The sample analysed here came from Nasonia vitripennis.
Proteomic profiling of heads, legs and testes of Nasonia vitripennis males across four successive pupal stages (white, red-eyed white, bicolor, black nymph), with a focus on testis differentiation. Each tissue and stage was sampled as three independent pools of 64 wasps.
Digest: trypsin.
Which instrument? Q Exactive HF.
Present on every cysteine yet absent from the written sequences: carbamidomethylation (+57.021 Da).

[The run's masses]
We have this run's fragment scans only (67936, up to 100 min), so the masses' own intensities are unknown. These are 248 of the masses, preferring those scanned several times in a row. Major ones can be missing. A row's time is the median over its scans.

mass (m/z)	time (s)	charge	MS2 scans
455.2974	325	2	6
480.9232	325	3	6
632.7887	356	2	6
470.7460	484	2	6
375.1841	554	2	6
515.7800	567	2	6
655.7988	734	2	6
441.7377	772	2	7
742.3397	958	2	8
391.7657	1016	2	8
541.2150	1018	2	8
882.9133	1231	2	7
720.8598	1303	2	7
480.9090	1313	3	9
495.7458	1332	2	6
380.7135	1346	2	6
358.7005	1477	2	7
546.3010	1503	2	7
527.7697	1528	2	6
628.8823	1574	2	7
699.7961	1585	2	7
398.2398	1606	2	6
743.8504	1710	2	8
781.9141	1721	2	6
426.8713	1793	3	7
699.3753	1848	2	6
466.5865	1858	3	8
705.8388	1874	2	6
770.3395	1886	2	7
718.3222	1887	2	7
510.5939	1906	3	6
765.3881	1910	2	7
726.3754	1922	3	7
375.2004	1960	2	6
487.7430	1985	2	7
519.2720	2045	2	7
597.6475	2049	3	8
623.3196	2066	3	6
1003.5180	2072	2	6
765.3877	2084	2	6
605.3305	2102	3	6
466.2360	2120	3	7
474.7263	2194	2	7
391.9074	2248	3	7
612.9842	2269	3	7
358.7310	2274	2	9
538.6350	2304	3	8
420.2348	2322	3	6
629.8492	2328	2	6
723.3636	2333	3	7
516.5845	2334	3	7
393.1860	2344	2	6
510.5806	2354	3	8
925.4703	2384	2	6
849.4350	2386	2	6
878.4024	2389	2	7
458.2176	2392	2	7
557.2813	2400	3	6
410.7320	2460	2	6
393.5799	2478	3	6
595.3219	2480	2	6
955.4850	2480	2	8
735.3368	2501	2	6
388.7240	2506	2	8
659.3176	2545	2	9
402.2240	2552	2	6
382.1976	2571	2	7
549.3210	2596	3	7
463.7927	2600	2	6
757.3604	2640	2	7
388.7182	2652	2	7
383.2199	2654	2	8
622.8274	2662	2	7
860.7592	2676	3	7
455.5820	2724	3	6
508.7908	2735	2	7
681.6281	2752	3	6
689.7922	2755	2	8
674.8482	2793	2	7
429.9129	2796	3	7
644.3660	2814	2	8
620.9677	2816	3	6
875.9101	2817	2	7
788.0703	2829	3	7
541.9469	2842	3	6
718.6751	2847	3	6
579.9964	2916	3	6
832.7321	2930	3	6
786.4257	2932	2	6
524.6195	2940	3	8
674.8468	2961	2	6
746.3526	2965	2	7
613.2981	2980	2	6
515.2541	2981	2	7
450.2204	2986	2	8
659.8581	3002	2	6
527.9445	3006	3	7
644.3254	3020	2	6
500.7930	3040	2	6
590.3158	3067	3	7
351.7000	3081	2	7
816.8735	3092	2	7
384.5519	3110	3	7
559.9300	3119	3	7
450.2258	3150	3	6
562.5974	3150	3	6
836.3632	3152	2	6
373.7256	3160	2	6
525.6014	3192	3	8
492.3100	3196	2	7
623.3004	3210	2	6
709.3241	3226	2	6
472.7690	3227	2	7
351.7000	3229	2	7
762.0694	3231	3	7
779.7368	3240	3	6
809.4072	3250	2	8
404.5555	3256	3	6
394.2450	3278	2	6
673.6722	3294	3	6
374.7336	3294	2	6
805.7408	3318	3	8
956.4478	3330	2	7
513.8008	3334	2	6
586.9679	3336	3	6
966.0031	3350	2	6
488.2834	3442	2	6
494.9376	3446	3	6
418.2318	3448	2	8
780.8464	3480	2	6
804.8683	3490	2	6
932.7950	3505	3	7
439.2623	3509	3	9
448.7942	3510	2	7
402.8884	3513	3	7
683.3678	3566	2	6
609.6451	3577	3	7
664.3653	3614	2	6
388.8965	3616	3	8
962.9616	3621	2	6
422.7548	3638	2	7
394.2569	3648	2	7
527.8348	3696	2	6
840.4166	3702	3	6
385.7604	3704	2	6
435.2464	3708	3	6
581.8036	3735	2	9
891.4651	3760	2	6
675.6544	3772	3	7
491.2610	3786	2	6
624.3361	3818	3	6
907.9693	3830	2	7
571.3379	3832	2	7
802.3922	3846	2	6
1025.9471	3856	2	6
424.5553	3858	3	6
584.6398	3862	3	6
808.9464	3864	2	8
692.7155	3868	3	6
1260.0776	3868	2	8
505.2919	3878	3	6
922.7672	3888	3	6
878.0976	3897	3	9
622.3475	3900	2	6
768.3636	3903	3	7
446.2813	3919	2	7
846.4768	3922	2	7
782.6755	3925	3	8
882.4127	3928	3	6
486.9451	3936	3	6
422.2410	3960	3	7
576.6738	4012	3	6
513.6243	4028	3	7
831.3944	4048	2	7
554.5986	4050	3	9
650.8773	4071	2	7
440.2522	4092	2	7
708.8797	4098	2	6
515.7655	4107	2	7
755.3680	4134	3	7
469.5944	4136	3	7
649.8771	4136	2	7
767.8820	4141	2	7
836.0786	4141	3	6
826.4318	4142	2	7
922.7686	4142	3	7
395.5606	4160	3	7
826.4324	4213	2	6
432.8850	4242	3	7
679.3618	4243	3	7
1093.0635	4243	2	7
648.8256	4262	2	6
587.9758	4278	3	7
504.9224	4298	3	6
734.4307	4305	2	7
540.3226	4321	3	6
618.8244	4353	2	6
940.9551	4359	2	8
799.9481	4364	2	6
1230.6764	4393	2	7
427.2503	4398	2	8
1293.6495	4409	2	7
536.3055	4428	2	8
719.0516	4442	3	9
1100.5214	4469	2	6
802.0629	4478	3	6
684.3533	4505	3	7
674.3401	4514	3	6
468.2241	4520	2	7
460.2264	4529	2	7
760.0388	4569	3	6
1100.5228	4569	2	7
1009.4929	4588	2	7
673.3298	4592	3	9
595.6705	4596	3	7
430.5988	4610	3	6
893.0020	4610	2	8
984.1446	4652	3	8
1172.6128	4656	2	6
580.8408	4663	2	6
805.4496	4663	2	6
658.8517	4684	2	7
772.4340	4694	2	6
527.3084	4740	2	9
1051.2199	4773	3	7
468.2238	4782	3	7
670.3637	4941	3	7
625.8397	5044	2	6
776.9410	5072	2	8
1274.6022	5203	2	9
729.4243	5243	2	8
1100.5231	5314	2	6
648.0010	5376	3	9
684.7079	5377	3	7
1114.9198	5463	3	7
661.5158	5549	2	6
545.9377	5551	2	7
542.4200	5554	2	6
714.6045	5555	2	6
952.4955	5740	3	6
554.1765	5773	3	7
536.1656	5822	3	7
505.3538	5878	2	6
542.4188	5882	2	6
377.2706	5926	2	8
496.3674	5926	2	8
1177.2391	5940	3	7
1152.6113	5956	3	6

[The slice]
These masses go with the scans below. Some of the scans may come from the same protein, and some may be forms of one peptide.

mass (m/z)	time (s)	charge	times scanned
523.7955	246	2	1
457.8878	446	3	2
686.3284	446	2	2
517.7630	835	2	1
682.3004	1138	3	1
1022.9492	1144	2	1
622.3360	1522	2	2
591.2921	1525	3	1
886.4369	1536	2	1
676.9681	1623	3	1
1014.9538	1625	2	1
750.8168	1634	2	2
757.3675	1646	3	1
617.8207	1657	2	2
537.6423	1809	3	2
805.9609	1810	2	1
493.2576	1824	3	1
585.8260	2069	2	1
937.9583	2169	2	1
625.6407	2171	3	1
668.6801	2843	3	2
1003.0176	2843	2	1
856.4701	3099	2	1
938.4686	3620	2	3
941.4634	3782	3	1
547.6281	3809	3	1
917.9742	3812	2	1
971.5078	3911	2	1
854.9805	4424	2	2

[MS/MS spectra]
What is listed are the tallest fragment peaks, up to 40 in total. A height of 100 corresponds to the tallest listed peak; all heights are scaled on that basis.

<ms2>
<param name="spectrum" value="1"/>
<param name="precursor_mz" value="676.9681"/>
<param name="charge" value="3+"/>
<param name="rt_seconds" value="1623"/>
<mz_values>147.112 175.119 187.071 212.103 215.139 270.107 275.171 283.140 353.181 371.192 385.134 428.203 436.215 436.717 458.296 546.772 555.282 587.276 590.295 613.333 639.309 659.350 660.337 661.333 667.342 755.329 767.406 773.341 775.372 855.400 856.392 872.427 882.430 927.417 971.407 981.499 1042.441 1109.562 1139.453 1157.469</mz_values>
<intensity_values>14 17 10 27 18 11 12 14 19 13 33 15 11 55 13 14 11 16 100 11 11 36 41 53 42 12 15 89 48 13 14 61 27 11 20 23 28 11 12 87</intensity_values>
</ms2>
Top hit: ADSVREDPGDDPNAPSMGAK
How sure: secure, 99%
Protein: Bifunctional glutamate/proline--tRNA ligase (A0A7M7QFY7)
Ion assignments: 147.112 (y1), 275.171 (y3), 590.295 (y6), 661.333 (y7), 775.372 (y8), 872.427 (y9), 436.717 (y9^2+), 187.071 (b2), 773.341 (b7), 927.417 (b9), 1042.441 (b10), 1157.469 (b11), 855.400 (y9-NH3), 428.203 (y9-NH3^2+), 755.329 (b7-H2O), 1139.453 (b11-H2O), 212.103 (int(PN)), 270.107 (int(DPG)), 283.140 (int(PNA)), 385.134 (int(DPGD))

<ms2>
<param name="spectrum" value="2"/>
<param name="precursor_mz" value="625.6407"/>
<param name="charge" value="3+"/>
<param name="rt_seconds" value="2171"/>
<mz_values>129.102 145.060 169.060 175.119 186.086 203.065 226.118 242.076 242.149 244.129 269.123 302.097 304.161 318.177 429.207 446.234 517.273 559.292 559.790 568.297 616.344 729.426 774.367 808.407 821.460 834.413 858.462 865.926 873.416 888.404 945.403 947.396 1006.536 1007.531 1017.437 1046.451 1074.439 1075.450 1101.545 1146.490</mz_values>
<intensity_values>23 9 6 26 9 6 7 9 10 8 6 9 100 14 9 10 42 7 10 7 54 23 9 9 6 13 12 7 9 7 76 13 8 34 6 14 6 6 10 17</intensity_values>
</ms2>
Top hit: GSDSADKINEEIVAQGNK
How sure: secure, 99%
Protein: Bifunctional glutamate/proline--tRNA ligase (A0A7M7QFY7)
Ion assignments: 318.177 (y3), 446.234 (y4), 517.273 (y5), 616.344 (y6), 729.426 (y7), 858.462 (y8), 1101.545 (y10), 808.407 (y15^2+), 865.926 (y16^2+), 145.060 (b2), 774.367 (b8), 888.404 (b9), 1017.437 (b10), 1146.490 (b11), 129.102 (y1-H2O), 244.129 (y2-NH3), 429.207 (y4-NH3), 242.076 (b3-H2O)

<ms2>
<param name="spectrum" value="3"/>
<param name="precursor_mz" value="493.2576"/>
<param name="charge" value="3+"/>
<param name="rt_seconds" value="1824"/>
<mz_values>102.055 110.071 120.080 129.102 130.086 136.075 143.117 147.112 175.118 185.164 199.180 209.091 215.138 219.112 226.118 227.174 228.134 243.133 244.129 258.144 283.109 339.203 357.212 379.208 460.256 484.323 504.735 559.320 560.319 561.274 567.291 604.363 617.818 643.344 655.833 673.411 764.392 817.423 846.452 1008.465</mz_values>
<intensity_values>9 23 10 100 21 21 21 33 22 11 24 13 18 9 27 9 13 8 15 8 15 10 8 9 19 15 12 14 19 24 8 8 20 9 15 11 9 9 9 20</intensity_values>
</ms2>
Top hit: DKLLDECSKLEK
How sure: secure, 99%
Protein: Bifunctional glutamate/proline--tRNA ligase (A0A7M7QFY7)
Ion assignments: 147.112 (y1), 604.363 (y5), 764.392 (y6), 1008.465 (y8), 504.735 (y8^2+), 561.274 (y9^2+), 617.818 (y10^2+), 244.129 (b2), 357.212 (b3), 129.102 (y1-H2O), 130.086 (y1-NH3), 258.144 (y2-H2O), 226.118 (b2-H2O), 339.203 (b3-H2O), 102.055 (immonium E)

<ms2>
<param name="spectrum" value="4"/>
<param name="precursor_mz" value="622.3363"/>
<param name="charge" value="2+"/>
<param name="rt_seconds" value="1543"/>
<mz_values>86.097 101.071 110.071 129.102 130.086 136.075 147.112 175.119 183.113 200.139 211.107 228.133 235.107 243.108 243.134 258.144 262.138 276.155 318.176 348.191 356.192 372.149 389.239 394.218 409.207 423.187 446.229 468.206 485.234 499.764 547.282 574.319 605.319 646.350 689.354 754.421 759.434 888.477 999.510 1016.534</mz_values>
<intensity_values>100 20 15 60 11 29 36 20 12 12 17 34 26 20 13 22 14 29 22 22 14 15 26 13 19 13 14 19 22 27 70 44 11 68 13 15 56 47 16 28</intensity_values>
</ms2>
Top hit: INQEIVTQGNK
How sure: secure, 99%
Protein: Bifunctional glutamate/proline--tRNA ligase (A0A7M7QFY7)
Ion assignments: 147.112 (y1), 318.176 (y3), 547.282 (y5), 646.350 (y6), 759.434 (y7), 888.477 (y8), 1016.534 (y9), 228.133 (b2), 356.192 (b3), 485.234 (b4), 129.102 (y1-H2O), 130.086 (y1-NH3), 999.510 (y9-NH3), 499.764 (y9-H2O^2+), 211.107 (b2-NH3), 468.206 (b4-NH3), 200.139 (a2), 243.108 (int(NQ)), 243.134 (int(EI)), 372.149 (int(NQE)), 86.097 (immonium L/I), 101.071 (immonium Q)

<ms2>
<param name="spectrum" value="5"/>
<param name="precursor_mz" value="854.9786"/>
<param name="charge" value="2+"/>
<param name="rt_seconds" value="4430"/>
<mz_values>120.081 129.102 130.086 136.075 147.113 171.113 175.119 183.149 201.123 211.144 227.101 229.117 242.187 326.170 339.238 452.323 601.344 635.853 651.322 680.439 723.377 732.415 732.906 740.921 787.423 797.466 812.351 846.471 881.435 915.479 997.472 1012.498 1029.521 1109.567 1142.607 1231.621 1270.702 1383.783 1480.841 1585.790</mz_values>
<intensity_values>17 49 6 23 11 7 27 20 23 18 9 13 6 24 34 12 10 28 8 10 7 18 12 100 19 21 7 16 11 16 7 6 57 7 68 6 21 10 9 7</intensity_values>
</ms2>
Top hit: DLPLKLNQWNNVVR
How sure: secure, 99%
Protein: Bifunctional glutamate/proline--tRNA ligase (A0A7M7QFY7)
Ion assignments: 175.119 (y1), 601.344 (y5), 787.423 (y6), 915.479 (y7), 1029.521 (y8), 1142.607 (y9), 1270.702 (y10), 635.853 (y10^2+), 1383.783 (y11), 1480.841 (y12), 740.921 (y12^2+), 797.466 (y13^2+), 229.117 (b2), 326.170 (b3), 680.439 (b6), 1012.498 (y8-NH3), 732.415 (y12-NH3^2+), 201.123 (a2), 846.471 (parent-NH3^2+), 183.149 (int(LP-CO)), 211.144 (int(LP)), 242.187 (int(LK)), 339.238 (int(PLK)), 452.323 (int(LPLK))

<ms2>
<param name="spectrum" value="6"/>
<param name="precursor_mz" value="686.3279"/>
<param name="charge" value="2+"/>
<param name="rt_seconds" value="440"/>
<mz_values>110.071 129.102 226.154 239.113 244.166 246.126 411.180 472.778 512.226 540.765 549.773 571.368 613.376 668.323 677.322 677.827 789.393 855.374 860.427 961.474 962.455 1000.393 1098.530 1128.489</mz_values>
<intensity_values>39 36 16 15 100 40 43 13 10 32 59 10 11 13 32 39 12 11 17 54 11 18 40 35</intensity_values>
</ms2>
Top hit: CIHTACQEKPK
How sure: secure, 99%
Protein: Bifunctional glutamate/proline--tRNA ligase (A0A7M7QFY7)
Ion assignments: 244.166 (y2), 789.393 (y6), 860.427 (y7), 961.474 (y8), 1098.530 (y9), 549.773 (y9^2+), 411.180 (b3), 512.226 (b4), 1000.393 (b8), 1128.489 (b9), 129.102 (y1-H2O), 226.154 (y2-H2O), 540.765 (y9-H2O^2+), 246.126 (a2), 677.322 (parent-H2O^2+), 239.113 (int(HT)), 110.071 (immonium H), 677.827 (parent-H2O^2+ isotope)

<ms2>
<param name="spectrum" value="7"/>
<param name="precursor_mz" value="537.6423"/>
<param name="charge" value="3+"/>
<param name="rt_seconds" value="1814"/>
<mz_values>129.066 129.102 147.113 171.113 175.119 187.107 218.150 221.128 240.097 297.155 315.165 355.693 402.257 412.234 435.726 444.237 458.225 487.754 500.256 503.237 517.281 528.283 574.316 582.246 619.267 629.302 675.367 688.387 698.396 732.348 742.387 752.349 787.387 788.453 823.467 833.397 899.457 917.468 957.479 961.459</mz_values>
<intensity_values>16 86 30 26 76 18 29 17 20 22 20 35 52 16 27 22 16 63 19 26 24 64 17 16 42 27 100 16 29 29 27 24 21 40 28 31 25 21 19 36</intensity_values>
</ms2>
Top hit: SKKPGPDIITQEVAK
How sure: secure, 99%
Protein: Bifunctional glutamate/proline--tRNA ligase (A0A7M7QFY7)
Ion assignments: 147.113 (y1), 218.150 (y2), 574.316 (y5), 675.367 (y6), 788.453 (y7), 698.396 (y13^2+), 355.693 (b7^2+), 823.467 (b8), 412.234 (b8^2+), 129.102 (y1-H2O), 688.387 (b13-H2O^2+), 458.225 (int(TQEV))

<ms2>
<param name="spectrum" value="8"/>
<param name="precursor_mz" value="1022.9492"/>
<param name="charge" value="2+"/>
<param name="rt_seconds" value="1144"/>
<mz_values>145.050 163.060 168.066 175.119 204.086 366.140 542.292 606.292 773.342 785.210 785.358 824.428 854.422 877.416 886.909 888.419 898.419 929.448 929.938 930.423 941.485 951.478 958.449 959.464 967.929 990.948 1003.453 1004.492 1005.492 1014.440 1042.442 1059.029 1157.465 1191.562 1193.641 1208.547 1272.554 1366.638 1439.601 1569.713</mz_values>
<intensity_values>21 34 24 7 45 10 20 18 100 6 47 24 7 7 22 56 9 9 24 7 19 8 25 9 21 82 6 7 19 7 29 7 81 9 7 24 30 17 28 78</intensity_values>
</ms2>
Relative to scan 1, this peptide measures about 16.00 Da heavier. Shared peaks include scan 1's b7, b10 and b11. Moved by the same mass: that scan's y6 to 606.292, y9 to 888.419.
Top hit: ADSVREDPGDDPNAPSM[+15.9949]GAK
How sure: uncertain, 60%
Protein: Bifunctional glutamate/proline--tRNA ligase (A0A7M7QFY7), if the peptide is right
Ion assignments: 606.292 (y6), 888.419 (y9), 1003.453 (y10), 1272.554 (y13), 773.342 (b7), 1042.442 (b10), 1157.465 (b11), 1439.601 (b14), 542.292 (y6-CH4SO), 824.428 (y9-CH4SO), 1208.547 (y13-CH4SO), 990.948 (parent-CH4SO^2+), 1014.440 (parent-NH3^2+)

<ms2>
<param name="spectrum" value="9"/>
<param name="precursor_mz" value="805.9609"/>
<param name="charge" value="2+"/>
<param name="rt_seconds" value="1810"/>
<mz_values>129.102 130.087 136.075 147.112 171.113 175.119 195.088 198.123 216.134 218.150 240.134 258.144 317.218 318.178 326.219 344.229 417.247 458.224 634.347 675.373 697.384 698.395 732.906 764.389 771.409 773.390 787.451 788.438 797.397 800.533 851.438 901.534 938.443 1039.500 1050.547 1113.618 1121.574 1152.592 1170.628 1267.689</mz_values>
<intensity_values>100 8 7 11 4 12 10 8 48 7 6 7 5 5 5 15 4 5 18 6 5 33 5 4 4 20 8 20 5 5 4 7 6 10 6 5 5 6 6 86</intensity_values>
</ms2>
The same neutral mass as scan 7, at another charge and at about the same time. Recurring here: scan 7's y1, y2, y6 and y13^2+.
Top hit: SKKPGPDIITQEVAK
How sure: secure, 99%
Protein: Bifunctional glutamate/proline--tRNA ligase (A0A7M7QFY7)
Ion assignments: 147.112 (y1), 218.150 (y2), 317.218 (y3), 675.373 (y6), 901.534 (y8), 1113.618 (y10), 1170.628 (y11), 1267.689 (y12), 634.347 (y12^2+), 698.395 (y13^2+), 216.134 (b2), 344.229 (b3), 697.384 (b13^2+), 732.906 (b14^2+), 129.102 (y1-H2O), 130.087 (y1-NH3), 198.123 (b2-H2O), 326.219 (b3-H2O), 171.113 (int(VA))
Likely also present: LSQEITSSSTTNVSR (2+, m/z 805.41): 175.119 (y1), 458.224 (b4), 764.389 (y7), 1039.500 (y10), 1152.592 (y11)

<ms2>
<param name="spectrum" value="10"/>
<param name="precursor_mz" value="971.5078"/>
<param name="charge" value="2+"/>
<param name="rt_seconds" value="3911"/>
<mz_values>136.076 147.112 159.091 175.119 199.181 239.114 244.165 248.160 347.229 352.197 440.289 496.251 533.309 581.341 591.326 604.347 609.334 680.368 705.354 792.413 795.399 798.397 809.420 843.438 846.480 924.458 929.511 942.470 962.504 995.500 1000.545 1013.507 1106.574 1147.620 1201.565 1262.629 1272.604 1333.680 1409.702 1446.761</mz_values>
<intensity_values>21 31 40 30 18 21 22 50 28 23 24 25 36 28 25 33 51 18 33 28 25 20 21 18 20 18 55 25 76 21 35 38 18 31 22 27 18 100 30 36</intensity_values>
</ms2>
Top hit: EKTHIADFAPEVAWVTK
How sure: secure, 99%
Protein: Bifunctional glutamate/proline--tRNA ligase (A0A7M7QFY7)
Ion assignments: 147.112 (y1), 248.160 (y2), 347.229 (y3), 533.309 (y4), 604.347 (y5), 929.511 (y8), 1000.545 (y9), 1147.620 (y10), 1262.629 (y11), 1333.680 (y12), 1446.761 (y13), 792.413 (y14^2+), 496.251 (b4), 609.334 (b5), 680.368 (b6), 795.399 (b7), 942.470 (b8), 1013.507 (b9), 1409.702 (b13), 705.354 (b13^2+), 798.397 (b14^2+), 591.326 (b5-H2O), 924.458 (b8-H2O), 995.500 (b9-H2O), 581.341 (a5), 962.504 (parent-H2O^2+), 239.114 (int(TH)), 352.197 (int(THI)), 159.091 (immonium W)

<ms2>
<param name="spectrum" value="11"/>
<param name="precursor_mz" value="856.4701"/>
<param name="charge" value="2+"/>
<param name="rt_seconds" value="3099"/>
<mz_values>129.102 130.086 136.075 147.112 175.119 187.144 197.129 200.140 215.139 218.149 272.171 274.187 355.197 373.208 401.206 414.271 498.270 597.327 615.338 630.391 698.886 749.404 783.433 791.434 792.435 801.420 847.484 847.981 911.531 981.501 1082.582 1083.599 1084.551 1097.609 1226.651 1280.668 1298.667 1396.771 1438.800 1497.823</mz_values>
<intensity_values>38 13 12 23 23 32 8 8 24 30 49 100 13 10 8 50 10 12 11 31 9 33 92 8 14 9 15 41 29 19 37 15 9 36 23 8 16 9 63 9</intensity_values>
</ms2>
Top hit: TLTGLEWKPNSAPVAK
How sure: secure, 99%
Protein: Bifunctional glutamate/proline--tRNA ligase (A0A7M7QFY7)
Ion assignments: 147.112 (y1), 218.149 (y2), 414.271 (y4), 783.433 (y8), 911.531 (y9), 1097.609 (y10), 1226.651 (y11), 1396.771 (y13), 698.886 (y13^2+), 1497.823 (y14), 749.404 (y14^2+), 215.139 (b2), 373.208 (b4), 615.338 (b6), 801.420 (b7), 1298.667 (b12), 129.102 (y1-H2O), 130.086 (y1-NH3), 200.140 (y2-H2O), 197.129 (b2-H2O), 355.197 (b4-H2O), 597.327 (b6-H2O), 1280.668 (b12-H2O), 187.144 (a2)

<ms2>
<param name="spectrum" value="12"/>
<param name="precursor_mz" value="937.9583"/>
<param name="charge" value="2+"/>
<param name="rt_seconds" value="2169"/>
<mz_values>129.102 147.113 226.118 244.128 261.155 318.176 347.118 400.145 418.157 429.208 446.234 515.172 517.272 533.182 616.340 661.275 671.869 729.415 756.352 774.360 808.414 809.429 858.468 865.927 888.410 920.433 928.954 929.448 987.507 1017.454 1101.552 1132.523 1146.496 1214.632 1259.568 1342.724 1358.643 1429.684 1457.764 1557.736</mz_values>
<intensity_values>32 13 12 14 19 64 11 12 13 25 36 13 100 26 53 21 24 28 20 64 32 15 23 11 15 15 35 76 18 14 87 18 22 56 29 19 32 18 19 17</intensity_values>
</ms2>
The same neutral mass as scan 2, in a different charge state and at about the same time. The peaks in common include scan 2's y4, y5, y6, y7, y8, y10, y15^2+ and y16^2+.
Top hit: GSDSADKINEEIVAQGNK
How sure: secure, 99%
Protein: Bifunctional glutamate/proline--tRNA ligase (A0A7M7QFY7)
Ion assignments: 147.113 (y1), 261.155 (y2), 318.176 (y3), 446.234 (y4), 517.272 (y5), 616.340 (y6), 729.415 (y7), 858.468 (y8), 987.507 (y9), 1101.552 (y10), 1214.632 (y11), 1342.724 (y12), 671.869 (y12^2+), 1457.764 (y13), 808.414 (y15^2+), 865.927 (y16^2+), 347.118 (b4), 418.157 (b5), 533.182 (b6), 661.275 (b7), 774.360 (b8), 888.410 (b9), 1017.454 (b10), 1146.496 (b11), 1259.568 (b12), 1358.643 (b13), 1429.684 (b14), 1557.736 (b15), 129.102 (y1-H2O), 244.128 (y2-NH3), 429.208 (y4-NH3), 400.145 (b5-H2O), 515.172 (b6-H2O), 756.352 (b8-H2O), 928.954 (parent-H2O^2+), 929.448 (parent-NH3^2+)

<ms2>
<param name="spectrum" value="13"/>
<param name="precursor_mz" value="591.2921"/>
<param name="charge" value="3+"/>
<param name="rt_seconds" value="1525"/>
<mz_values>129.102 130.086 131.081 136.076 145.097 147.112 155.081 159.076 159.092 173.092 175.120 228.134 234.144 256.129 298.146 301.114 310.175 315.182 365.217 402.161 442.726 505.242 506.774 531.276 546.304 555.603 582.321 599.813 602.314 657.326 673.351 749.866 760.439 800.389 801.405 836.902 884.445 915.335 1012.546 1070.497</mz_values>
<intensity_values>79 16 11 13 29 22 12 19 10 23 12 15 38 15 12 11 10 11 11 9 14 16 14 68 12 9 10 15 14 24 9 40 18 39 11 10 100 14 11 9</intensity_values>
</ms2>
Top hit: ATTGQDWKPNAAPAESK
How sure: secure, 99%
Protein: Bifunctional glutamate/proline--tRNA ligase (A0A7M7QFY7)
Ion assignments: 147.112 (y1), 234.144 (y2), 531.276 (y5), 602.314 (y6), 673.351 (y7), 884.445 (y9), 442.726 (y9^2+), 1012.546 (y10), 506.774 (y10^2+), 599.813 (y11^2+), 657.326 (y12^2+), 749.866 (y14^2+), 800.389 (y15^2+), 173.092 (b2), 129.102 (y1-H2O), 130.086 (y1-NH3), 155.081 (b2-H2O), 256.129 (b3-H2O), 145.097 (a2), 131.081 (int(TG-CO)), 159.076 (int(TG)), 301.114 (int(GQD)), 315.182 (int(WK)), 402.161 (int(TGQD)), 159.092 (immonium W)

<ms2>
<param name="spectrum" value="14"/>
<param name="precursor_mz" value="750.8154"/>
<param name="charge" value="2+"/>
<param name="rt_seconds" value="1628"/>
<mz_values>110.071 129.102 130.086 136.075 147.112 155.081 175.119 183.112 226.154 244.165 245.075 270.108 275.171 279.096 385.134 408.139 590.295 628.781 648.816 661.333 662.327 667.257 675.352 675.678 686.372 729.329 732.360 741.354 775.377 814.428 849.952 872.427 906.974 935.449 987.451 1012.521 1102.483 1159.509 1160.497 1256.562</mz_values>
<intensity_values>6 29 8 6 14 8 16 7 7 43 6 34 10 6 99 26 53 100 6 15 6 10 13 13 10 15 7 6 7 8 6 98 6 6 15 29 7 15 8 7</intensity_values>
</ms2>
Relative to scan 1, the neutral mass is about 528.27 Da lighter. Recurring here: that scan's y1, y3, y6, y7, y8 and y9. Shifted by that mass: that scan's b7 to 245.075 (b2 here).
Top hit: EDPGDDPNAPSMGAK
How sure: secure, 99%
Protein: Bifunctional glutamate/proline--tRNA ligase (A0A7M7QFY7)
Ion assignments: 147.112 (y1), 275.171 (y3), 590.295 (y6), 661.333 (y7), 775.377 (y8), 872.427 (y9), 987.451 (y10), 1102.483 (y11), 1159.509 (y12), 1256.562 (y13), 628.781 (y13^2+), 245.075 (b2), 129.102 (y1-H2O), 130.086 (y1-NH3), 155.081 (int(PG)), 270.108 (int(DPG)), 385.134 (int(DPGD))

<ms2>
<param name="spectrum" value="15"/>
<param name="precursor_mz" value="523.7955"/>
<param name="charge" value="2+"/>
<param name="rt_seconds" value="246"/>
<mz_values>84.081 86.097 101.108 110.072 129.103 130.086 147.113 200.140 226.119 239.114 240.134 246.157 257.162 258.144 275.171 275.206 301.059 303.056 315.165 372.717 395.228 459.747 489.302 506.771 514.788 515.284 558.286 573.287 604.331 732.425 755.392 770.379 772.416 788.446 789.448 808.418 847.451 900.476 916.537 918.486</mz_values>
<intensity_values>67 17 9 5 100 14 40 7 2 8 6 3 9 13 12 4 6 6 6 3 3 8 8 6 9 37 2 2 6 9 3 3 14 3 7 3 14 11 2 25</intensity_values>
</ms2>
Top hit: KADKDTIQK
How sure: secure, 99%
Protein: Bifunctional glutamate/proline--tRNA ligase (A0A7M7QFY7)
Ion assignments: 147.113 (y1), 275.171 (y2), 489.302 (y4), 604.331 (y5), 732.425 (y6), 847.451 (y7), 918.486 (y8), 459.747 (y8^2+), 200.140 (b2), 315.165 (b3), 558.286 (b5), 772.416 (b7), 900.476 (b8), 129.103 (y1-H2O), 130.086 (y1-NH3), 257.162 (y2-H2O), 258.144 (y2-NH3), 755.392 (b7-NH3), 101.108 (a1), 514.788 (parent-H2O^2+), 515.284 (parent-NH3^2+), 84.081 (immonium K-NH3), 86.097 (immonium L/I)

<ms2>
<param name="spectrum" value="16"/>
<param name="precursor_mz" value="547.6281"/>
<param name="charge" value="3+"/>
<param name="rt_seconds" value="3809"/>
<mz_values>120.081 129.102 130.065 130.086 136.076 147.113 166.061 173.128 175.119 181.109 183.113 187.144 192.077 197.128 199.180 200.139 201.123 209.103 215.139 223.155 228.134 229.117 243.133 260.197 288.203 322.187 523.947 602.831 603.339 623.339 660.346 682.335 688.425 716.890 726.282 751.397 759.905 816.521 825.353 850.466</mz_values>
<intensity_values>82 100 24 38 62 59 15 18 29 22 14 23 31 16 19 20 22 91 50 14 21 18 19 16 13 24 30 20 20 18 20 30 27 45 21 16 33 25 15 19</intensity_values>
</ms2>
Top hit: AHIDCEVKDLLSLK
How sure: secure, 99%
Protein: Bifunctional glutamate/proline--tRNA ligase (A0A7M7QFY7)
Ion assignments: 147.113 (y1), 260.197 (y2), 688.425 (y6), 816.521 (y7), 602.831 (y10^2+), 660.346 (y11^2+), 716.890 (y12^2+), 523.947 (y13^3+), 209.103 (b2), 322.187 (b3), 726.282 (b6), 825.353 (b7), 129.102 (y1-H2O), 130.086 (y1-NH3), 682.335 (b12-H2O^2+), 181.109 (a2)

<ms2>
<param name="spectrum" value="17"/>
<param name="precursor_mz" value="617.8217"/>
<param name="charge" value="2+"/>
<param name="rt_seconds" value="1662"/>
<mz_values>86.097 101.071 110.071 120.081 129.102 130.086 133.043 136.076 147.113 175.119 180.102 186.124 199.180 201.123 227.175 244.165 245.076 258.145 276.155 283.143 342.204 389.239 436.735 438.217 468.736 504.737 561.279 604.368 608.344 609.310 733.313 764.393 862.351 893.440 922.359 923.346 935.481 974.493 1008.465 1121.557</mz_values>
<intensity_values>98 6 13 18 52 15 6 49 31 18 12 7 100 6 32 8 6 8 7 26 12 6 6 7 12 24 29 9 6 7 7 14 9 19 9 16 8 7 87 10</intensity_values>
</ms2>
Against scan 3, the neutral mass is about 243.12 Da lighter. Recurring here: scan 3's y1, y5, y6, y8, y8^2+ and y9^2+.
Top hit: LLDECSKLEK
How sure: secure, 99%
Protein: Bifunctional glutamate/proline--tRNA ligase (A0A7M7QFY7)
Ion assignments: 147.113 (y1), 276.155 (y2), 389.239 (y3), 604.368 (y5), 764.393 (y6), 893.440 (y7), 1008.465 (y8), 504.737 (y8^2+), 1121.557 (y9), 561.279 (y9^2+), 227.175 (b2), 342.204 (b3), 129.102 (y1-H2O), 130.086 (y1-NH3), 258.145 (y2-H2O), 438.217 (y7-H2O^2+), 199.180 (a2), 609.310 (parent-NH3^2+), 245.076 (int(DE)), 86.097 (immonium L/I), 133.043 (immonium C(cam))

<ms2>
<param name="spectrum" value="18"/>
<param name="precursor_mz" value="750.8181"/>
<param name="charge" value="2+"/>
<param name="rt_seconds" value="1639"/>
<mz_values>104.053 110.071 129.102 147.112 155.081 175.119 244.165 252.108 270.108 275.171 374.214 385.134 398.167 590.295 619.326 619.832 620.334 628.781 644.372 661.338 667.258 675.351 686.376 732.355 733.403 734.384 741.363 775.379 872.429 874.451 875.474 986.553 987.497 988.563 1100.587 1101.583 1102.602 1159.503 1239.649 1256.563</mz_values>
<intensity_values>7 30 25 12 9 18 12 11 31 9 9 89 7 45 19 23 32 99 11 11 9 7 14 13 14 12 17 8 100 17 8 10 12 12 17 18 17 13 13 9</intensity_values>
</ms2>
The same precursor as scan 14 and at about the same time. Shared peaks include scan 14's y3, y6, y7, y8, y9, y12, y13 and y13^2+.
Top hit: EDPGDDPNAPSMGAK
How sure: secure, 99%
Protein: Bifunctional glutamate/proline--tRNA ligase (A0A7M7QFY7)
Ion assignments: 147.112 (y1), 275.171 (y3), 590.295 (y6), 661.338 (y7), 775.379 (y8), 872.429 (y9), 1159.503 (y12), 1256.563 (y13), 628.781 (y13^2+), 129.102 (y1-H2O), 270.108 (int(DPG)), 385.134 (int(DPGD)), 398.167 (int(DPNA)), 104.053 (immonium M)

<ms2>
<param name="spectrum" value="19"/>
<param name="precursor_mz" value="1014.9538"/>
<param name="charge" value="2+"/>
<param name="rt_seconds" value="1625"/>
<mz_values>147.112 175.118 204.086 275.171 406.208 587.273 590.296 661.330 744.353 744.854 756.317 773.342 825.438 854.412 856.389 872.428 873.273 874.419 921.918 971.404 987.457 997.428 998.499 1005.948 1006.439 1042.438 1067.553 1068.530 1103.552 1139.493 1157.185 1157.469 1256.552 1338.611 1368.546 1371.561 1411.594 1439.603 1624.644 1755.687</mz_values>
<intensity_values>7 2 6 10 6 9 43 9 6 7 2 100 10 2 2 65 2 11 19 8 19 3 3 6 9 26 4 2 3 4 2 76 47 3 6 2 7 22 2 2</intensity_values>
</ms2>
Same neutral mass as scan 1, in a different charge state and at about the same time. Recurring here: that scan's b7, b10, b11, y1, y3, y6, y7 and y9.
Top hit: ADSVREDPGDDPNAPSMGAK
How sure: secure, 99%
Protein: Bifunctional glutamate/proline--tRNA ligase (A0A7M7QFY7)
Ion assignments: 147.112 (y1), 275.171 (y3), 406.208 (y4), 590.296 (y6), 661.330 (y7), 872.428 (y9), 987.457 (y10), 1256.552 (y13), 921.918 (y18^2+), 773.342 (b7), 1042.438 (b10), 1157.469 (b11), 1368.546 (b13), 1439.603 (b14), 854.412 (y9-H2O), 756.317 (b7-NH3), 1005.948 (parent-H2O^2+), 1006.439 (parent-NH3^2+)

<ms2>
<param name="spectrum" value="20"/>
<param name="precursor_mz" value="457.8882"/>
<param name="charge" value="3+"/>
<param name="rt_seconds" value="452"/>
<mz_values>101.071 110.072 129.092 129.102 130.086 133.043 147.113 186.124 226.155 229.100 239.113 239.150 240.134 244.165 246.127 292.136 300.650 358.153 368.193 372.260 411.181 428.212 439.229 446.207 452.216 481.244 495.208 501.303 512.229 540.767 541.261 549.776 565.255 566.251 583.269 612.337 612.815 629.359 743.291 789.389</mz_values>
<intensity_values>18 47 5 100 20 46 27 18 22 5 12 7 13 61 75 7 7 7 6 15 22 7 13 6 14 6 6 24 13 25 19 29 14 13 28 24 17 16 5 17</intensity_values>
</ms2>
The same neutral mass as scan 6, at another charge and at about the same time. Shared peaks include scan 6's b3, b4, y2, y6 and y9^2+.
Top hit: CIHTACQEKPK
How sure: secure, 99%
Protein: Bifunctional glutamate/proline--tRNA ligase (A0A7M7QFY7)
Ion assignments: 147.113 (y1), 244.165 (y2), 372.260 (y3), 501.303 (y4), 629.359 (y5), 789.389 (y6), 481.244 (y8^2+), 549.776 (y9^2+), 411.181 (b3), 512.229 (b4), 583.269 (b5), 292.136 (b5^2+), 743.291 (b6), 129.102 (y1-H2O), 130.086 (y1-NH3), 226.155 (y2-H2O), 612.337 (y5-NH3), 540.767 (y9-H2O^2+), 541.261 (y9-NH3^2+), 565.255 (b5-H2O), 133.043 (a1), 246.127 (a2), 452.216 (parent-NH3^3+), 239.113 (int(HT)), 101.071 (immonium Q), 110.072 (immonium H)

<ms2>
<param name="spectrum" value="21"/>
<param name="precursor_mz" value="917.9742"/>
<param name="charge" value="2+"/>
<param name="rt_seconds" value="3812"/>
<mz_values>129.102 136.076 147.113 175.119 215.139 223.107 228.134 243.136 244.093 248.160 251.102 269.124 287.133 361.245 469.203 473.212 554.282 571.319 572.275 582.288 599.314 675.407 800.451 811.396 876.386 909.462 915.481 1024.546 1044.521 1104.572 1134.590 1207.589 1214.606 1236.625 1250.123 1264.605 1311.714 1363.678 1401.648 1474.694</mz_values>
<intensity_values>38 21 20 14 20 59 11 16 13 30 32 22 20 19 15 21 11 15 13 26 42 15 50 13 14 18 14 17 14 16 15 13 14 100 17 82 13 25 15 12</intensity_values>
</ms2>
Top hit: KNENLPDWYSQVITK
How sure: probable, 90%
Protein: Bifunctional glutamate/proline--tRNA ligase (A0A7M7QFY7)
Ion assignments: 147.113 (y1), 248.160 (y2), 361.245 (y3), 675.407 (y6), 1024.546 (y8), 1236.625 (y10), 599.314 (b5), 811.396 (b7), 1474.694 (b12), 129.102 (y1-H2O), 469.203 (b4-NH3), 582.288 (b5-NH3), 571.319 (a5), 909.462 (parent-NH3^2+), 136.076 (immonium Y)
Likely also present: GTQWVGYEDPESVQIK (2+, m/z 918.44): 287.133 (b3), 473.212 (b4), 800.451 (y7), 915.481 (y8), 1044.521 (y9), 1207.589 (y10), 1264.605 (y11), 1363.678 (y12)

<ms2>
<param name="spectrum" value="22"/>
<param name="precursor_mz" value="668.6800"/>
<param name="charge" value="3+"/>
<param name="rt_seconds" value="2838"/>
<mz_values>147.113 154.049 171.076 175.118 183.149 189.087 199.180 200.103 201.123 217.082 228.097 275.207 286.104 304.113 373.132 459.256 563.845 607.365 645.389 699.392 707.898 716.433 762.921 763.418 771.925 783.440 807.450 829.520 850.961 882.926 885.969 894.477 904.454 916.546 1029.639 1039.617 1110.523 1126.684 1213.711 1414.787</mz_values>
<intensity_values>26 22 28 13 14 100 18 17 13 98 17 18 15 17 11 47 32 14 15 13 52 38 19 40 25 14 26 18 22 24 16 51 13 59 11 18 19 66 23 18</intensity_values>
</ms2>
Top hit: SESSAQSNSPISLAQEIKK
How sure: secure, 99%
Protein: Bifunctional glutamate/proline--tRNA ligase (A0A7M7QFY7)
Ion assignments: 147.113 (y1), 275.207 (y2), 645.389 (y5), 716.433 (y6), 829.520 (y7), 916.546 (y8), 1029.639 (y9), 1126.684 (y10), 563.845 (y10^2+), 1213.711 (y11), 607.365 (y11^2+), 1414.787 (y13), 707.898 (y13^2+), 771.925 (y14^2+), 807.450 (y15^2+), 850.961 (y16^2+), 894.477 (y17^2+), 217.082 (b2), 304.113 (b3), 762.921 (y14-H2O^2+), 763.418 (y14-NH3^2+), 885.969 (y17-NH3^2+), 286.104 (b3-H2O), 373.132 (b4-H2O), 189.087 (a2), 200.103 (int(AQ)), 201.123 (int(IS))

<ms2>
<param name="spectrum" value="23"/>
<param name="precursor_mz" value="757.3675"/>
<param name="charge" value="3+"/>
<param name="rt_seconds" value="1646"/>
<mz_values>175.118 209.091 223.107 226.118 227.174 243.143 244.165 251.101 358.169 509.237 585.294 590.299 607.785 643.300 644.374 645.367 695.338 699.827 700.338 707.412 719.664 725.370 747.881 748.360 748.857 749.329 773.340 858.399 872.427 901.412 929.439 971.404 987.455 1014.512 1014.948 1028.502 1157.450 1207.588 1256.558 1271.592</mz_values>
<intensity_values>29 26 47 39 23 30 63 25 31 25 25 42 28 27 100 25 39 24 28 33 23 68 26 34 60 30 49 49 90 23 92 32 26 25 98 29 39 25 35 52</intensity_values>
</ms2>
Relative to scan 19, the neutral mass is about 241.19 Da heavier. Shared peaks include scan 19's y6, y9, y10 and y13. Moved by the same mass: scan 19's b7 to 1014.512 (b9 here).
Top hit: IKADSVREDPGDDPNAPSMGAK
How sure: probable, 90%
Protein: Bifunctional glutamate/proline--tRNA ligase (A0A7M7QFY7)
Ion assignments: 590.299 (y6), 872.427 (y9), 987.455 (y10), 1256.558 (y13), 1014.948 (y20^2+), 719.664 (y21^3+), 1014.512 (b9), 699.827 (b13^2+), 748.360 (b14^2+), 748.857 (b14^2+ isotope)

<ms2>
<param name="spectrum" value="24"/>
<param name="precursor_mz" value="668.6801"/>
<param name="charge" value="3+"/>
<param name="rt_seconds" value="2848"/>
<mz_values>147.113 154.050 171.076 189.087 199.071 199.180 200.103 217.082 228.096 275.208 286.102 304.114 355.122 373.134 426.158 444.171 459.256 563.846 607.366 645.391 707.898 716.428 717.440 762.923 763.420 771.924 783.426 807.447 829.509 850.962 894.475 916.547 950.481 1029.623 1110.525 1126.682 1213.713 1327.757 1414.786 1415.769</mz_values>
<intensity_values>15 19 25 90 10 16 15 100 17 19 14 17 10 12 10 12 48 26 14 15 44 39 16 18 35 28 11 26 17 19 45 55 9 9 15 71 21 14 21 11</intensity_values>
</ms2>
Same precursor as scan 22 and at about the same time. Recurring here: scan 22's y11, y11^2+, y13, y13^2+, y14^2+, y15^2+, y16^2+ and y17^2+.
Top hit: SESSAQSNSPISLAQEIKK
How sure: secure, 99%
Protein: Bifunctional glutamate/proline--tRNA ligase (A0A7M7QFY7)
Ion assignments: 147.113 (y1), 275.208 (y2), 645.391 (y5), 716.428 (y6), 829.509 (y7), 916.547 (y8), 1029.623 (y9), 1126.682 (y10), 563.846 (y10^2+), 1213.713 (y11), 607.366 (y11^2+), 1327.757 (y12), 1414.786 (y13), 707.898 (y13^2+), 771.924 (y14^2+), 807.447 (y15^2+), 850.962 (y16^2+), 894.475 (y17^2+), 217.082 (b2), 304.114 (b3), 762.923 (y14-H2O^2+), 763.420 (y14-NH3^2+), 950.481 (y18-NH3^2+), 199.071 (b2-H2O), 286.102 (b3-H2O), 373.134 (b4-H2O), 444.171 (b5-H2O), 189.087 (a2), 200.103 (int(AQ))

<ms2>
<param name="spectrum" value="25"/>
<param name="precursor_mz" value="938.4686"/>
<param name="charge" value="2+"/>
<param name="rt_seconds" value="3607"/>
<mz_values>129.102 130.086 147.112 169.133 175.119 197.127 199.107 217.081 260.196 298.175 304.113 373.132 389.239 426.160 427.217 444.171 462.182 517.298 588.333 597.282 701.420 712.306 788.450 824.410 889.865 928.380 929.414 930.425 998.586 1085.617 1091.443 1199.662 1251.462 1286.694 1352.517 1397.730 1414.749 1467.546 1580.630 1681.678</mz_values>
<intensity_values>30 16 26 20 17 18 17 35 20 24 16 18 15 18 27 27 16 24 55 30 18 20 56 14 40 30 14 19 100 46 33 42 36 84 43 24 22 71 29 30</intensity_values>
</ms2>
Against scan 22, the neutral mass is about 128.10 Da lighter. The peaks in common include that scan's b2, b3 and y1. Shifted by that mass: that scan's y5 to 517.298 (y4 here), y6 to 588.333 (y5 here), y7 to 701.420 (y6 here), y8 to 788.450 (y7 here), y10 to 998.586 (y9 here).
Top hit: SESSAQSNSPISLAQEIK
How sure: secure, 99%
Protein: Bifunctional glutamate/proline--tRNA ligase (A0A7M7QFY7)
Ion assignments: 147.112 (y1), 260.196 (y2), 389.239 (y3), 517.298 (y4), 588.333 (y5), 701.420 (y6), 788.450 (y7), 998.586 (y9), 1085.617 (y10), 1199.662 (y11), 1286.694 (y12), 1414.749 (y13), 217.081 (b2), 304.113 (b3), 462.182 (b5), 129.102 (y1-H2O), 130.086 (y1-NH3), 1397.730 (y13-NH3), 373.132 (b4-H2O), 444.171 (b5-H2O)
Likely also present: VPTIDTCYTDDYVCR (2+, m/z 939.40): 175.119 (y1), 197.127 (b2), 298.175 (b3), 597.282 (y4), 712.306 (y5), 928.380 (y7), 1091.443 (y8), 1352.517 (y10), 1467.546 (y11), 1580.630 (y12), 1681.678 (y13)

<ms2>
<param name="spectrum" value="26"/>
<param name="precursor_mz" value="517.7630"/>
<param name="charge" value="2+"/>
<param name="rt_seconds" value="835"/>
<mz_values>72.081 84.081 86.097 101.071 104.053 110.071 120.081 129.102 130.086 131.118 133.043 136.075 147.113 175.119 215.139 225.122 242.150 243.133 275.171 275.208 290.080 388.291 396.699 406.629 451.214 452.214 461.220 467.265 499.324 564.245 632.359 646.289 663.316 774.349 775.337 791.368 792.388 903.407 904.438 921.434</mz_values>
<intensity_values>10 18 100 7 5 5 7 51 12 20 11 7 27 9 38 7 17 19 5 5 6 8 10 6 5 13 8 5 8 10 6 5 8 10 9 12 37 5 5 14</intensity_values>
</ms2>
Top hit: IECEDKIK
How sure: secure, 99%
Protein: Bifunctional glutamate/proline--tRNA ligase (A0A7M7QFY7)
Ion assignments: 147.113 (y1), 388.291 (y3), 632.359 (y5), 792.388 (y6), 396.699 (y6^2+), 921.434 (y7), 461.220 (y7^2+), 243.133 (b2), 129.102 (y1-H2O), 130.086 (y1-NH3), 452.214 (y7-H2O^2+), 225.122 (b2-H2O), 215.139 (a2), 290.080 (int(EC)), 84.081 (immonium K-NH3), 86.097 (immonium L/I), 133.043 (immonium C(cam))

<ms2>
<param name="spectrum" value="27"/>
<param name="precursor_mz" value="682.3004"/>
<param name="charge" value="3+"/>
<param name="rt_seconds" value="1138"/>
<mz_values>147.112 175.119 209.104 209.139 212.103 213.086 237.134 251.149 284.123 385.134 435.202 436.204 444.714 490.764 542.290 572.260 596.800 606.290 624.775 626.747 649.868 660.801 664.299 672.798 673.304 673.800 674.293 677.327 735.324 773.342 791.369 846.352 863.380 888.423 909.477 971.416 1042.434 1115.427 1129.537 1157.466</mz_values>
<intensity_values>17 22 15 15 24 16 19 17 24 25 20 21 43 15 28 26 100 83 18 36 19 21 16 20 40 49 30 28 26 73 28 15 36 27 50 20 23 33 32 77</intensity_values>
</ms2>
Compared with scan 19, the neutral mass is about 15.99 Da heavier. Shared peaks include scan 19's b7, b10, b11 and y1. Moved by the same mass: that scan's y6 to 606.290, y7 to 677.327, y9 to 888.423.
Top hit: ADSVREDPGDDPNAPSM[+15.9949]GAK
How sure: probable, 90%
Protein: Bifunctional glutamate/proline--tRNA ligase (A0A7M7QFY7)
Ion assignments: 147.112 (y1), 606.290 (y6), 677.327 (y7), 791.369 (y8), 888.423 (y9), 444.714 (y9^2+), 773.342 (b7), 1042.434 (b10), 1157.466 (b11), 542.290 (y6-CH4SO), 436.204 (y9-NH3^2+), 385.134 (int(DPGD))
Likely also present: IGDNVQYHCAGK (2+, m/z 681.31): 435.202 (y4), 572.260 (y5), 735.324 (y6), 863.380 (y7)

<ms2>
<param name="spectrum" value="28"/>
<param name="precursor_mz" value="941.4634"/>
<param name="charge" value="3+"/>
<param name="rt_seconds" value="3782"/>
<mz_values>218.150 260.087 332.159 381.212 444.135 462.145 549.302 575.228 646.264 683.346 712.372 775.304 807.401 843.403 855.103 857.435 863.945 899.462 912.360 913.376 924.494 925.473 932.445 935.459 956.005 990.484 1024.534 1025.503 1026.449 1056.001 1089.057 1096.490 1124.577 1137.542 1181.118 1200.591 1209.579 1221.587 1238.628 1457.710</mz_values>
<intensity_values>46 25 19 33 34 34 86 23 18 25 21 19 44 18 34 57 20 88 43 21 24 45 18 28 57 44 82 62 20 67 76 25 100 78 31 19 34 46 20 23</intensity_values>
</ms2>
Top hit: SGDSDLAEHIAIRPTSETVMYPAYAK
How sure: secure, 99%
Protein: Bifunctional glutamate/proline--tRNA ligase (A0A7M7QFY7)
Ion assignments: 218.150 (y2), 381.212 (y3), 549.302 (y5), 712.372 (y6), 843.403 (y7), 1457.710 (y13), 807.401 (y14^2+), 863.945 (y15^2+), 899.462 (y16^2+), 956.005 (y17^2+), 1024.534 (y18^2+), 1089.057 (y19^2+), 1124.577 (y20^2+), 1181.118 (y21^2+), 1238.628 (y22^2+), 855.103 (y23^3+), 260.087 (b3), 462.145 (b5), 575.228 (b6), 646.264 (b7), 775.304 (b8), 912.360 (b9), 1096.490 (b11), 1209.579 (b12), 683.346 (b13^2+), 990.484 (b19^2+), 1056.001 (b20^2+), 1137.542 (b21^2+), 1221.587 (b23^2+), 1025.503 (y9-H2O), 444.135 (b5-H2O), 932.445 (b18-NH3^2+), 935.459 (parent-H2O^3+), 332.159 (int(YPA))

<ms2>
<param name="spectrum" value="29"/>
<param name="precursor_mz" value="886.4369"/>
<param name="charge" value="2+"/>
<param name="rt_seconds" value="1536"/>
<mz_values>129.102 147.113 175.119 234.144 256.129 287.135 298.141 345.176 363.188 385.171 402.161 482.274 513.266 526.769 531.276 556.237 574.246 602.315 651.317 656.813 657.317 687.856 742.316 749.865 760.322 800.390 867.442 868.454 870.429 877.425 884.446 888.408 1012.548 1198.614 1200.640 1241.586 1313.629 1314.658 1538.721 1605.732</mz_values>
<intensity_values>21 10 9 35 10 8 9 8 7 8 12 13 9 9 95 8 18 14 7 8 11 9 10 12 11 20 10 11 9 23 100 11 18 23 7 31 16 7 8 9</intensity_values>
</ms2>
Same neutral mass as scan 13, in a different charge state and at about the same time. The peaks in common include that scan's y1, y2, y5, y6, y9, y10, y14^2+ and y15^2+.
Top hit: ATTGQDWKPNAAPAESK
How sure: secure, 99%
Protein: Bifunctional glutamate/proline--tRNA ligase (A0A7M7QFY7)
Ion assignments: 147.113 (y1), 234.144 (y2), 363.188 (y3), 531.276 (y5), 602.315 (y6), 884.446 (y9), 1012.548 (y10), 1198.614 (y11), 749.865 (y14^2+), 800.390 (y15^2+), 574.246 (b6), 760.322 (b7), 888.408 (b8), 1241.586 (b12), 1538.721 (b15), 129.102 (y1-H2O), 345.176 (y3-H2O), 513.266 (y5-H2O), 256.129 (b3-H2O), 556.237 (b6-H2O), 742.316 (b7-H2O), 877.425 (parent-H2O^2+), 287.135 (int(TGQ)), 298.141 (int(PAE)), 385.171 (int(PAES)), 402.161 (int(TGQD))

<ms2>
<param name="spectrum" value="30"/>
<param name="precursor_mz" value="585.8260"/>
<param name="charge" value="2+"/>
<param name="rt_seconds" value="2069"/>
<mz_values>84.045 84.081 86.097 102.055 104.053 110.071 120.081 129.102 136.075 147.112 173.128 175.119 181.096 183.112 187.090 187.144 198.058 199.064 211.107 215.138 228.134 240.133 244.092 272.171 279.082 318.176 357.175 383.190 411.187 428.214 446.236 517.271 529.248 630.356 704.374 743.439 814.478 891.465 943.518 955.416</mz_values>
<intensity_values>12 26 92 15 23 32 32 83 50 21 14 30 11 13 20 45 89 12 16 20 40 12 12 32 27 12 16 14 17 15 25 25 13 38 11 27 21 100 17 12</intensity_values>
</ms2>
Top hit: LNEAIIAQGNK
How sure: secure, 99%
Protein: Bifunctional glutamate/proline--tRNA ligase (A0A7M7QFY7)
Ion assignments: 147.112 (y1), 318.176 (y3), 446.236 (y4), 517.271 (y5), 630.356 (y6), 743.439 (y7), 814.478 (y8), 943.518 (y9), 228.134 (b2), 357.175 (b3), 428.214 (b4), 129.102 (y1-H2O), 211.107 (b2-NH3), 411.187 (b4-NH3), 84.045 (immonium E-H2O), 84.081 (immonium K-NH3), 86.097 (immonium L/I), 102.055 (immonium E)

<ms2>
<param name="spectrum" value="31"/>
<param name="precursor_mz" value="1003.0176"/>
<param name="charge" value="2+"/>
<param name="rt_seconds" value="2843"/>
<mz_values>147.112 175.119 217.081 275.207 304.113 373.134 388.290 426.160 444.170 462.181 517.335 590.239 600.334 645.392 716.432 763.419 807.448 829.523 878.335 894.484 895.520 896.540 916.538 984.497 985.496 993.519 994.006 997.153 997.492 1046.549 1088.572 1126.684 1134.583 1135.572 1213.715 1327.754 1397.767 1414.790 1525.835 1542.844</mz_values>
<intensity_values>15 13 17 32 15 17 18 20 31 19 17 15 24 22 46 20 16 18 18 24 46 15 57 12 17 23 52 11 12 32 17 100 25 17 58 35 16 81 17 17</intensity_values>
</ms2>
Top hit: SESSAQSNSPISLAQEIKK as its M+1 isotope
How sure: secure, 99%
Protein: Bifunctional glutamate/proline--tRNA ligase (A0A7M7QFY7)
Ion assignments: 147.112 (y1), 275.207 (y2), 388.290 (y3), 517.335 (y4), 645.392 (y5), 716.432 (y6), 829.523 (y7), 916.538 (y8), 1126.684 (y10), 1213.715 (y11), 1327.754 (y12), 1414.790 (y13), 1542.844 (y14), 807.448 (y15^2+), 894.484 (y17^2+), 217.081 (b2), 304.113 (b3), 462.181 (b5), 590.239 (b6), 878.335 (b9), 1397.767 (y13-NH3), 1525.835 (y14-NH3), 763.419 (y14-NH3^2+), 373.134 (b4-H2O), 444.170 (b5-H2O), 993.519 (parent-H2O^2+), 994.006 (parent-NH3^2+)

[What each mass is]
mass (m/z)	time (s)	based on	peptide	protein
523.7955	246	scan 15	KADKDTIQK	Bifunctional glutamate/proline--tRNA ligase (A0A7M7QFY7)
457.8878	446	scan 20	CIHTACQEKPK	Bifunctional glutamate/proline--tRNA ligase (A0A7M7QFY7)
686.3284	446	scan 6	CIHTACQEKPK	Bifunctional glutamate/proline--tRNA ligase (A0A7M7QFY7)
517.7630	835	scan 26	IECEDKIK	Bifunctional glutamate/proline--tRNA ligase (A0A7M7QFY7)
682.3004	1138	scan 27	ADSVREDPGDDPNAPSM[+15.9949]GAK	Bifunctional glutamate/proline--tRNA ligase (A0A7M7QFY7)
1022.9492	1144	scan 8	ADSVREDPGDDPNAPSM[+15.9949]GAK (uncertain)	Bifunctional glutamate/proline--tRNA ligase (A0A7M7QFY7), if the peptide is right
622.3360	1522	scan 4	INQEIVTQGNK	Bifunctional glutamate/proline--tRNA ligase (A0A7M7QFY7)
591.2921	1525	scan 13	ATTGQDWKPNAAPAESK	Bifunctional glutamate/proline--tRNA ligase (A0A7M7QFY7)
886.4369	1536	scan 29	ATTGQDWKPNAAPAESK	Bifunctional glutamate/proline--tRNA ligase (A0A7M7QFY7)
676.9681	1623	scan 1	ADSVREDPGDDPNAPSMGAK	Bifunctional glutamate/proline--tRNA ligase (A0A7M7QFY7)
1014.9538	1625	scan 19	ADSVREDPGDDPNAPSMGAK	Bifunctional glutamate/proline--tRNA ligase (A0A7M7QFY7)
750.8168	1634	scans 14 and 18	EDPGDDPNAPSMGAK	Bifunctional glutamate/proline--tRNA ligase (A0A7M7QFY7)
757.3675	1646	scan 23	IKADSVREDPGDDPNAPSMGAK	Bifunctional glutamate/proline--tRNA ligase (A0A7M7QFY7)
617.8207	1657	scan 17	LLDECSKLEK	Bifunctional glutamate/proline--tRNA ligase (A0A7M7QFY7)
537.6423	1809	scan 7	SKKPGPDIITQEVAK	Bifunctional glutamate/proline--tRNA ligase (A0A7M7QFY7)
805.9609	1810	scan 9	SKKPGPDIITQEVAK	Bifunctional glutamate/proline--tRNA ligase (A0A7M7QFY7)
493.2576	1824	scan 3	DKLLDECSKLEK	Bifunctional glutamate/proline--tRNA ligase (A0A7M7QFY7)
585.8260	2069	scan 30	LNEAIIAQGNK	Bifunctional glutamate/proline--tRNA ligase (A0A7M7QFY7)
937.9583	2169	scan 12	GSDSADKINEEIVAQGNK	Bifunctional glutamate/proline--tRNA ligase (A0A7M7QFY7)
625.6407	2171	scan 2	GSDSADKINEEIVAQGNK	Bifunctional glutamate/proline--tRNA ligase (A0A7M7QFY7)
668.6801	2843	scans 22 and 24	SESSAQSNSPISLAQEIKK	Bifunctional glutamate/proline--tRNA ligase (A0A7M7QFY7)
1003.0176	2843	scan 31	SESSAQSNSPISLAQEIKK as its M+1 isotope	Bifunctional glutamate/proline--tRNA ligase (A0A7M7QFY7)
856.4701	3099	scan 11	TLTGLEWKPNSAPVAK	Bifunctional glutamate/proline--tRNA ligase (A0A7M7QFY7)
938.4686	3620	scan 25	SESSAQSNSPISLAQEIK	Bifunctional glutamate/proline--tRNA ligase (A0A7M7QFY7)
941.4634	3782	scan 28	SGDSDLAEHIAIRPTSETVMYPAYAK	Bifunctional glutamate/proline--tRNA ligase (A0A7M7QFY7)
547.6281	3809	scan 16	AHIDCEVKDLLSLK	Bifunctional glutamate/proline--tRNA ligase (A0A7M7QFY7)
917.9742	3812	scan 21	KNENLPDWYSQVITK	Bifunctional glutamate/proline--tRNA ligase (A0A7M7QFY7)
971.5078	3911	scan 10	EKTHIADFAPEVAWVTK	Bifunctional glutamate/proline--tRNA ligase (A0A7M7QFY7)
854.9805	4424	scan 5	DLPLKLNQWNNVVR	Bifunctional glutamate/proline--tRNA ligase (A0A7M7QFY7)

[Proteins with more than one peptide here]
- Scans 1, 2, 3, 4, 5, 6, 7, 9, 10, 11, 12, 13, 14, 15, 16, 17, 18, 19, 20, 21, 22, 23, 24, 25, 26, 27, 28, 29, 30 and 31: 21 peptides of Bifunctional glutamate/proline--tRNA ligase (A0A7M7QFY7). These scans cover residues 830-840, 852-865, 903-913, 943-977, 1007-1041, 1051-1065, 1121-1129, 1207-1221, 1277-1319, 1326-1339, 1508-1519, 1639-1666 and 1687-1697 of its 1706 residues. Scan 8 may belong here too.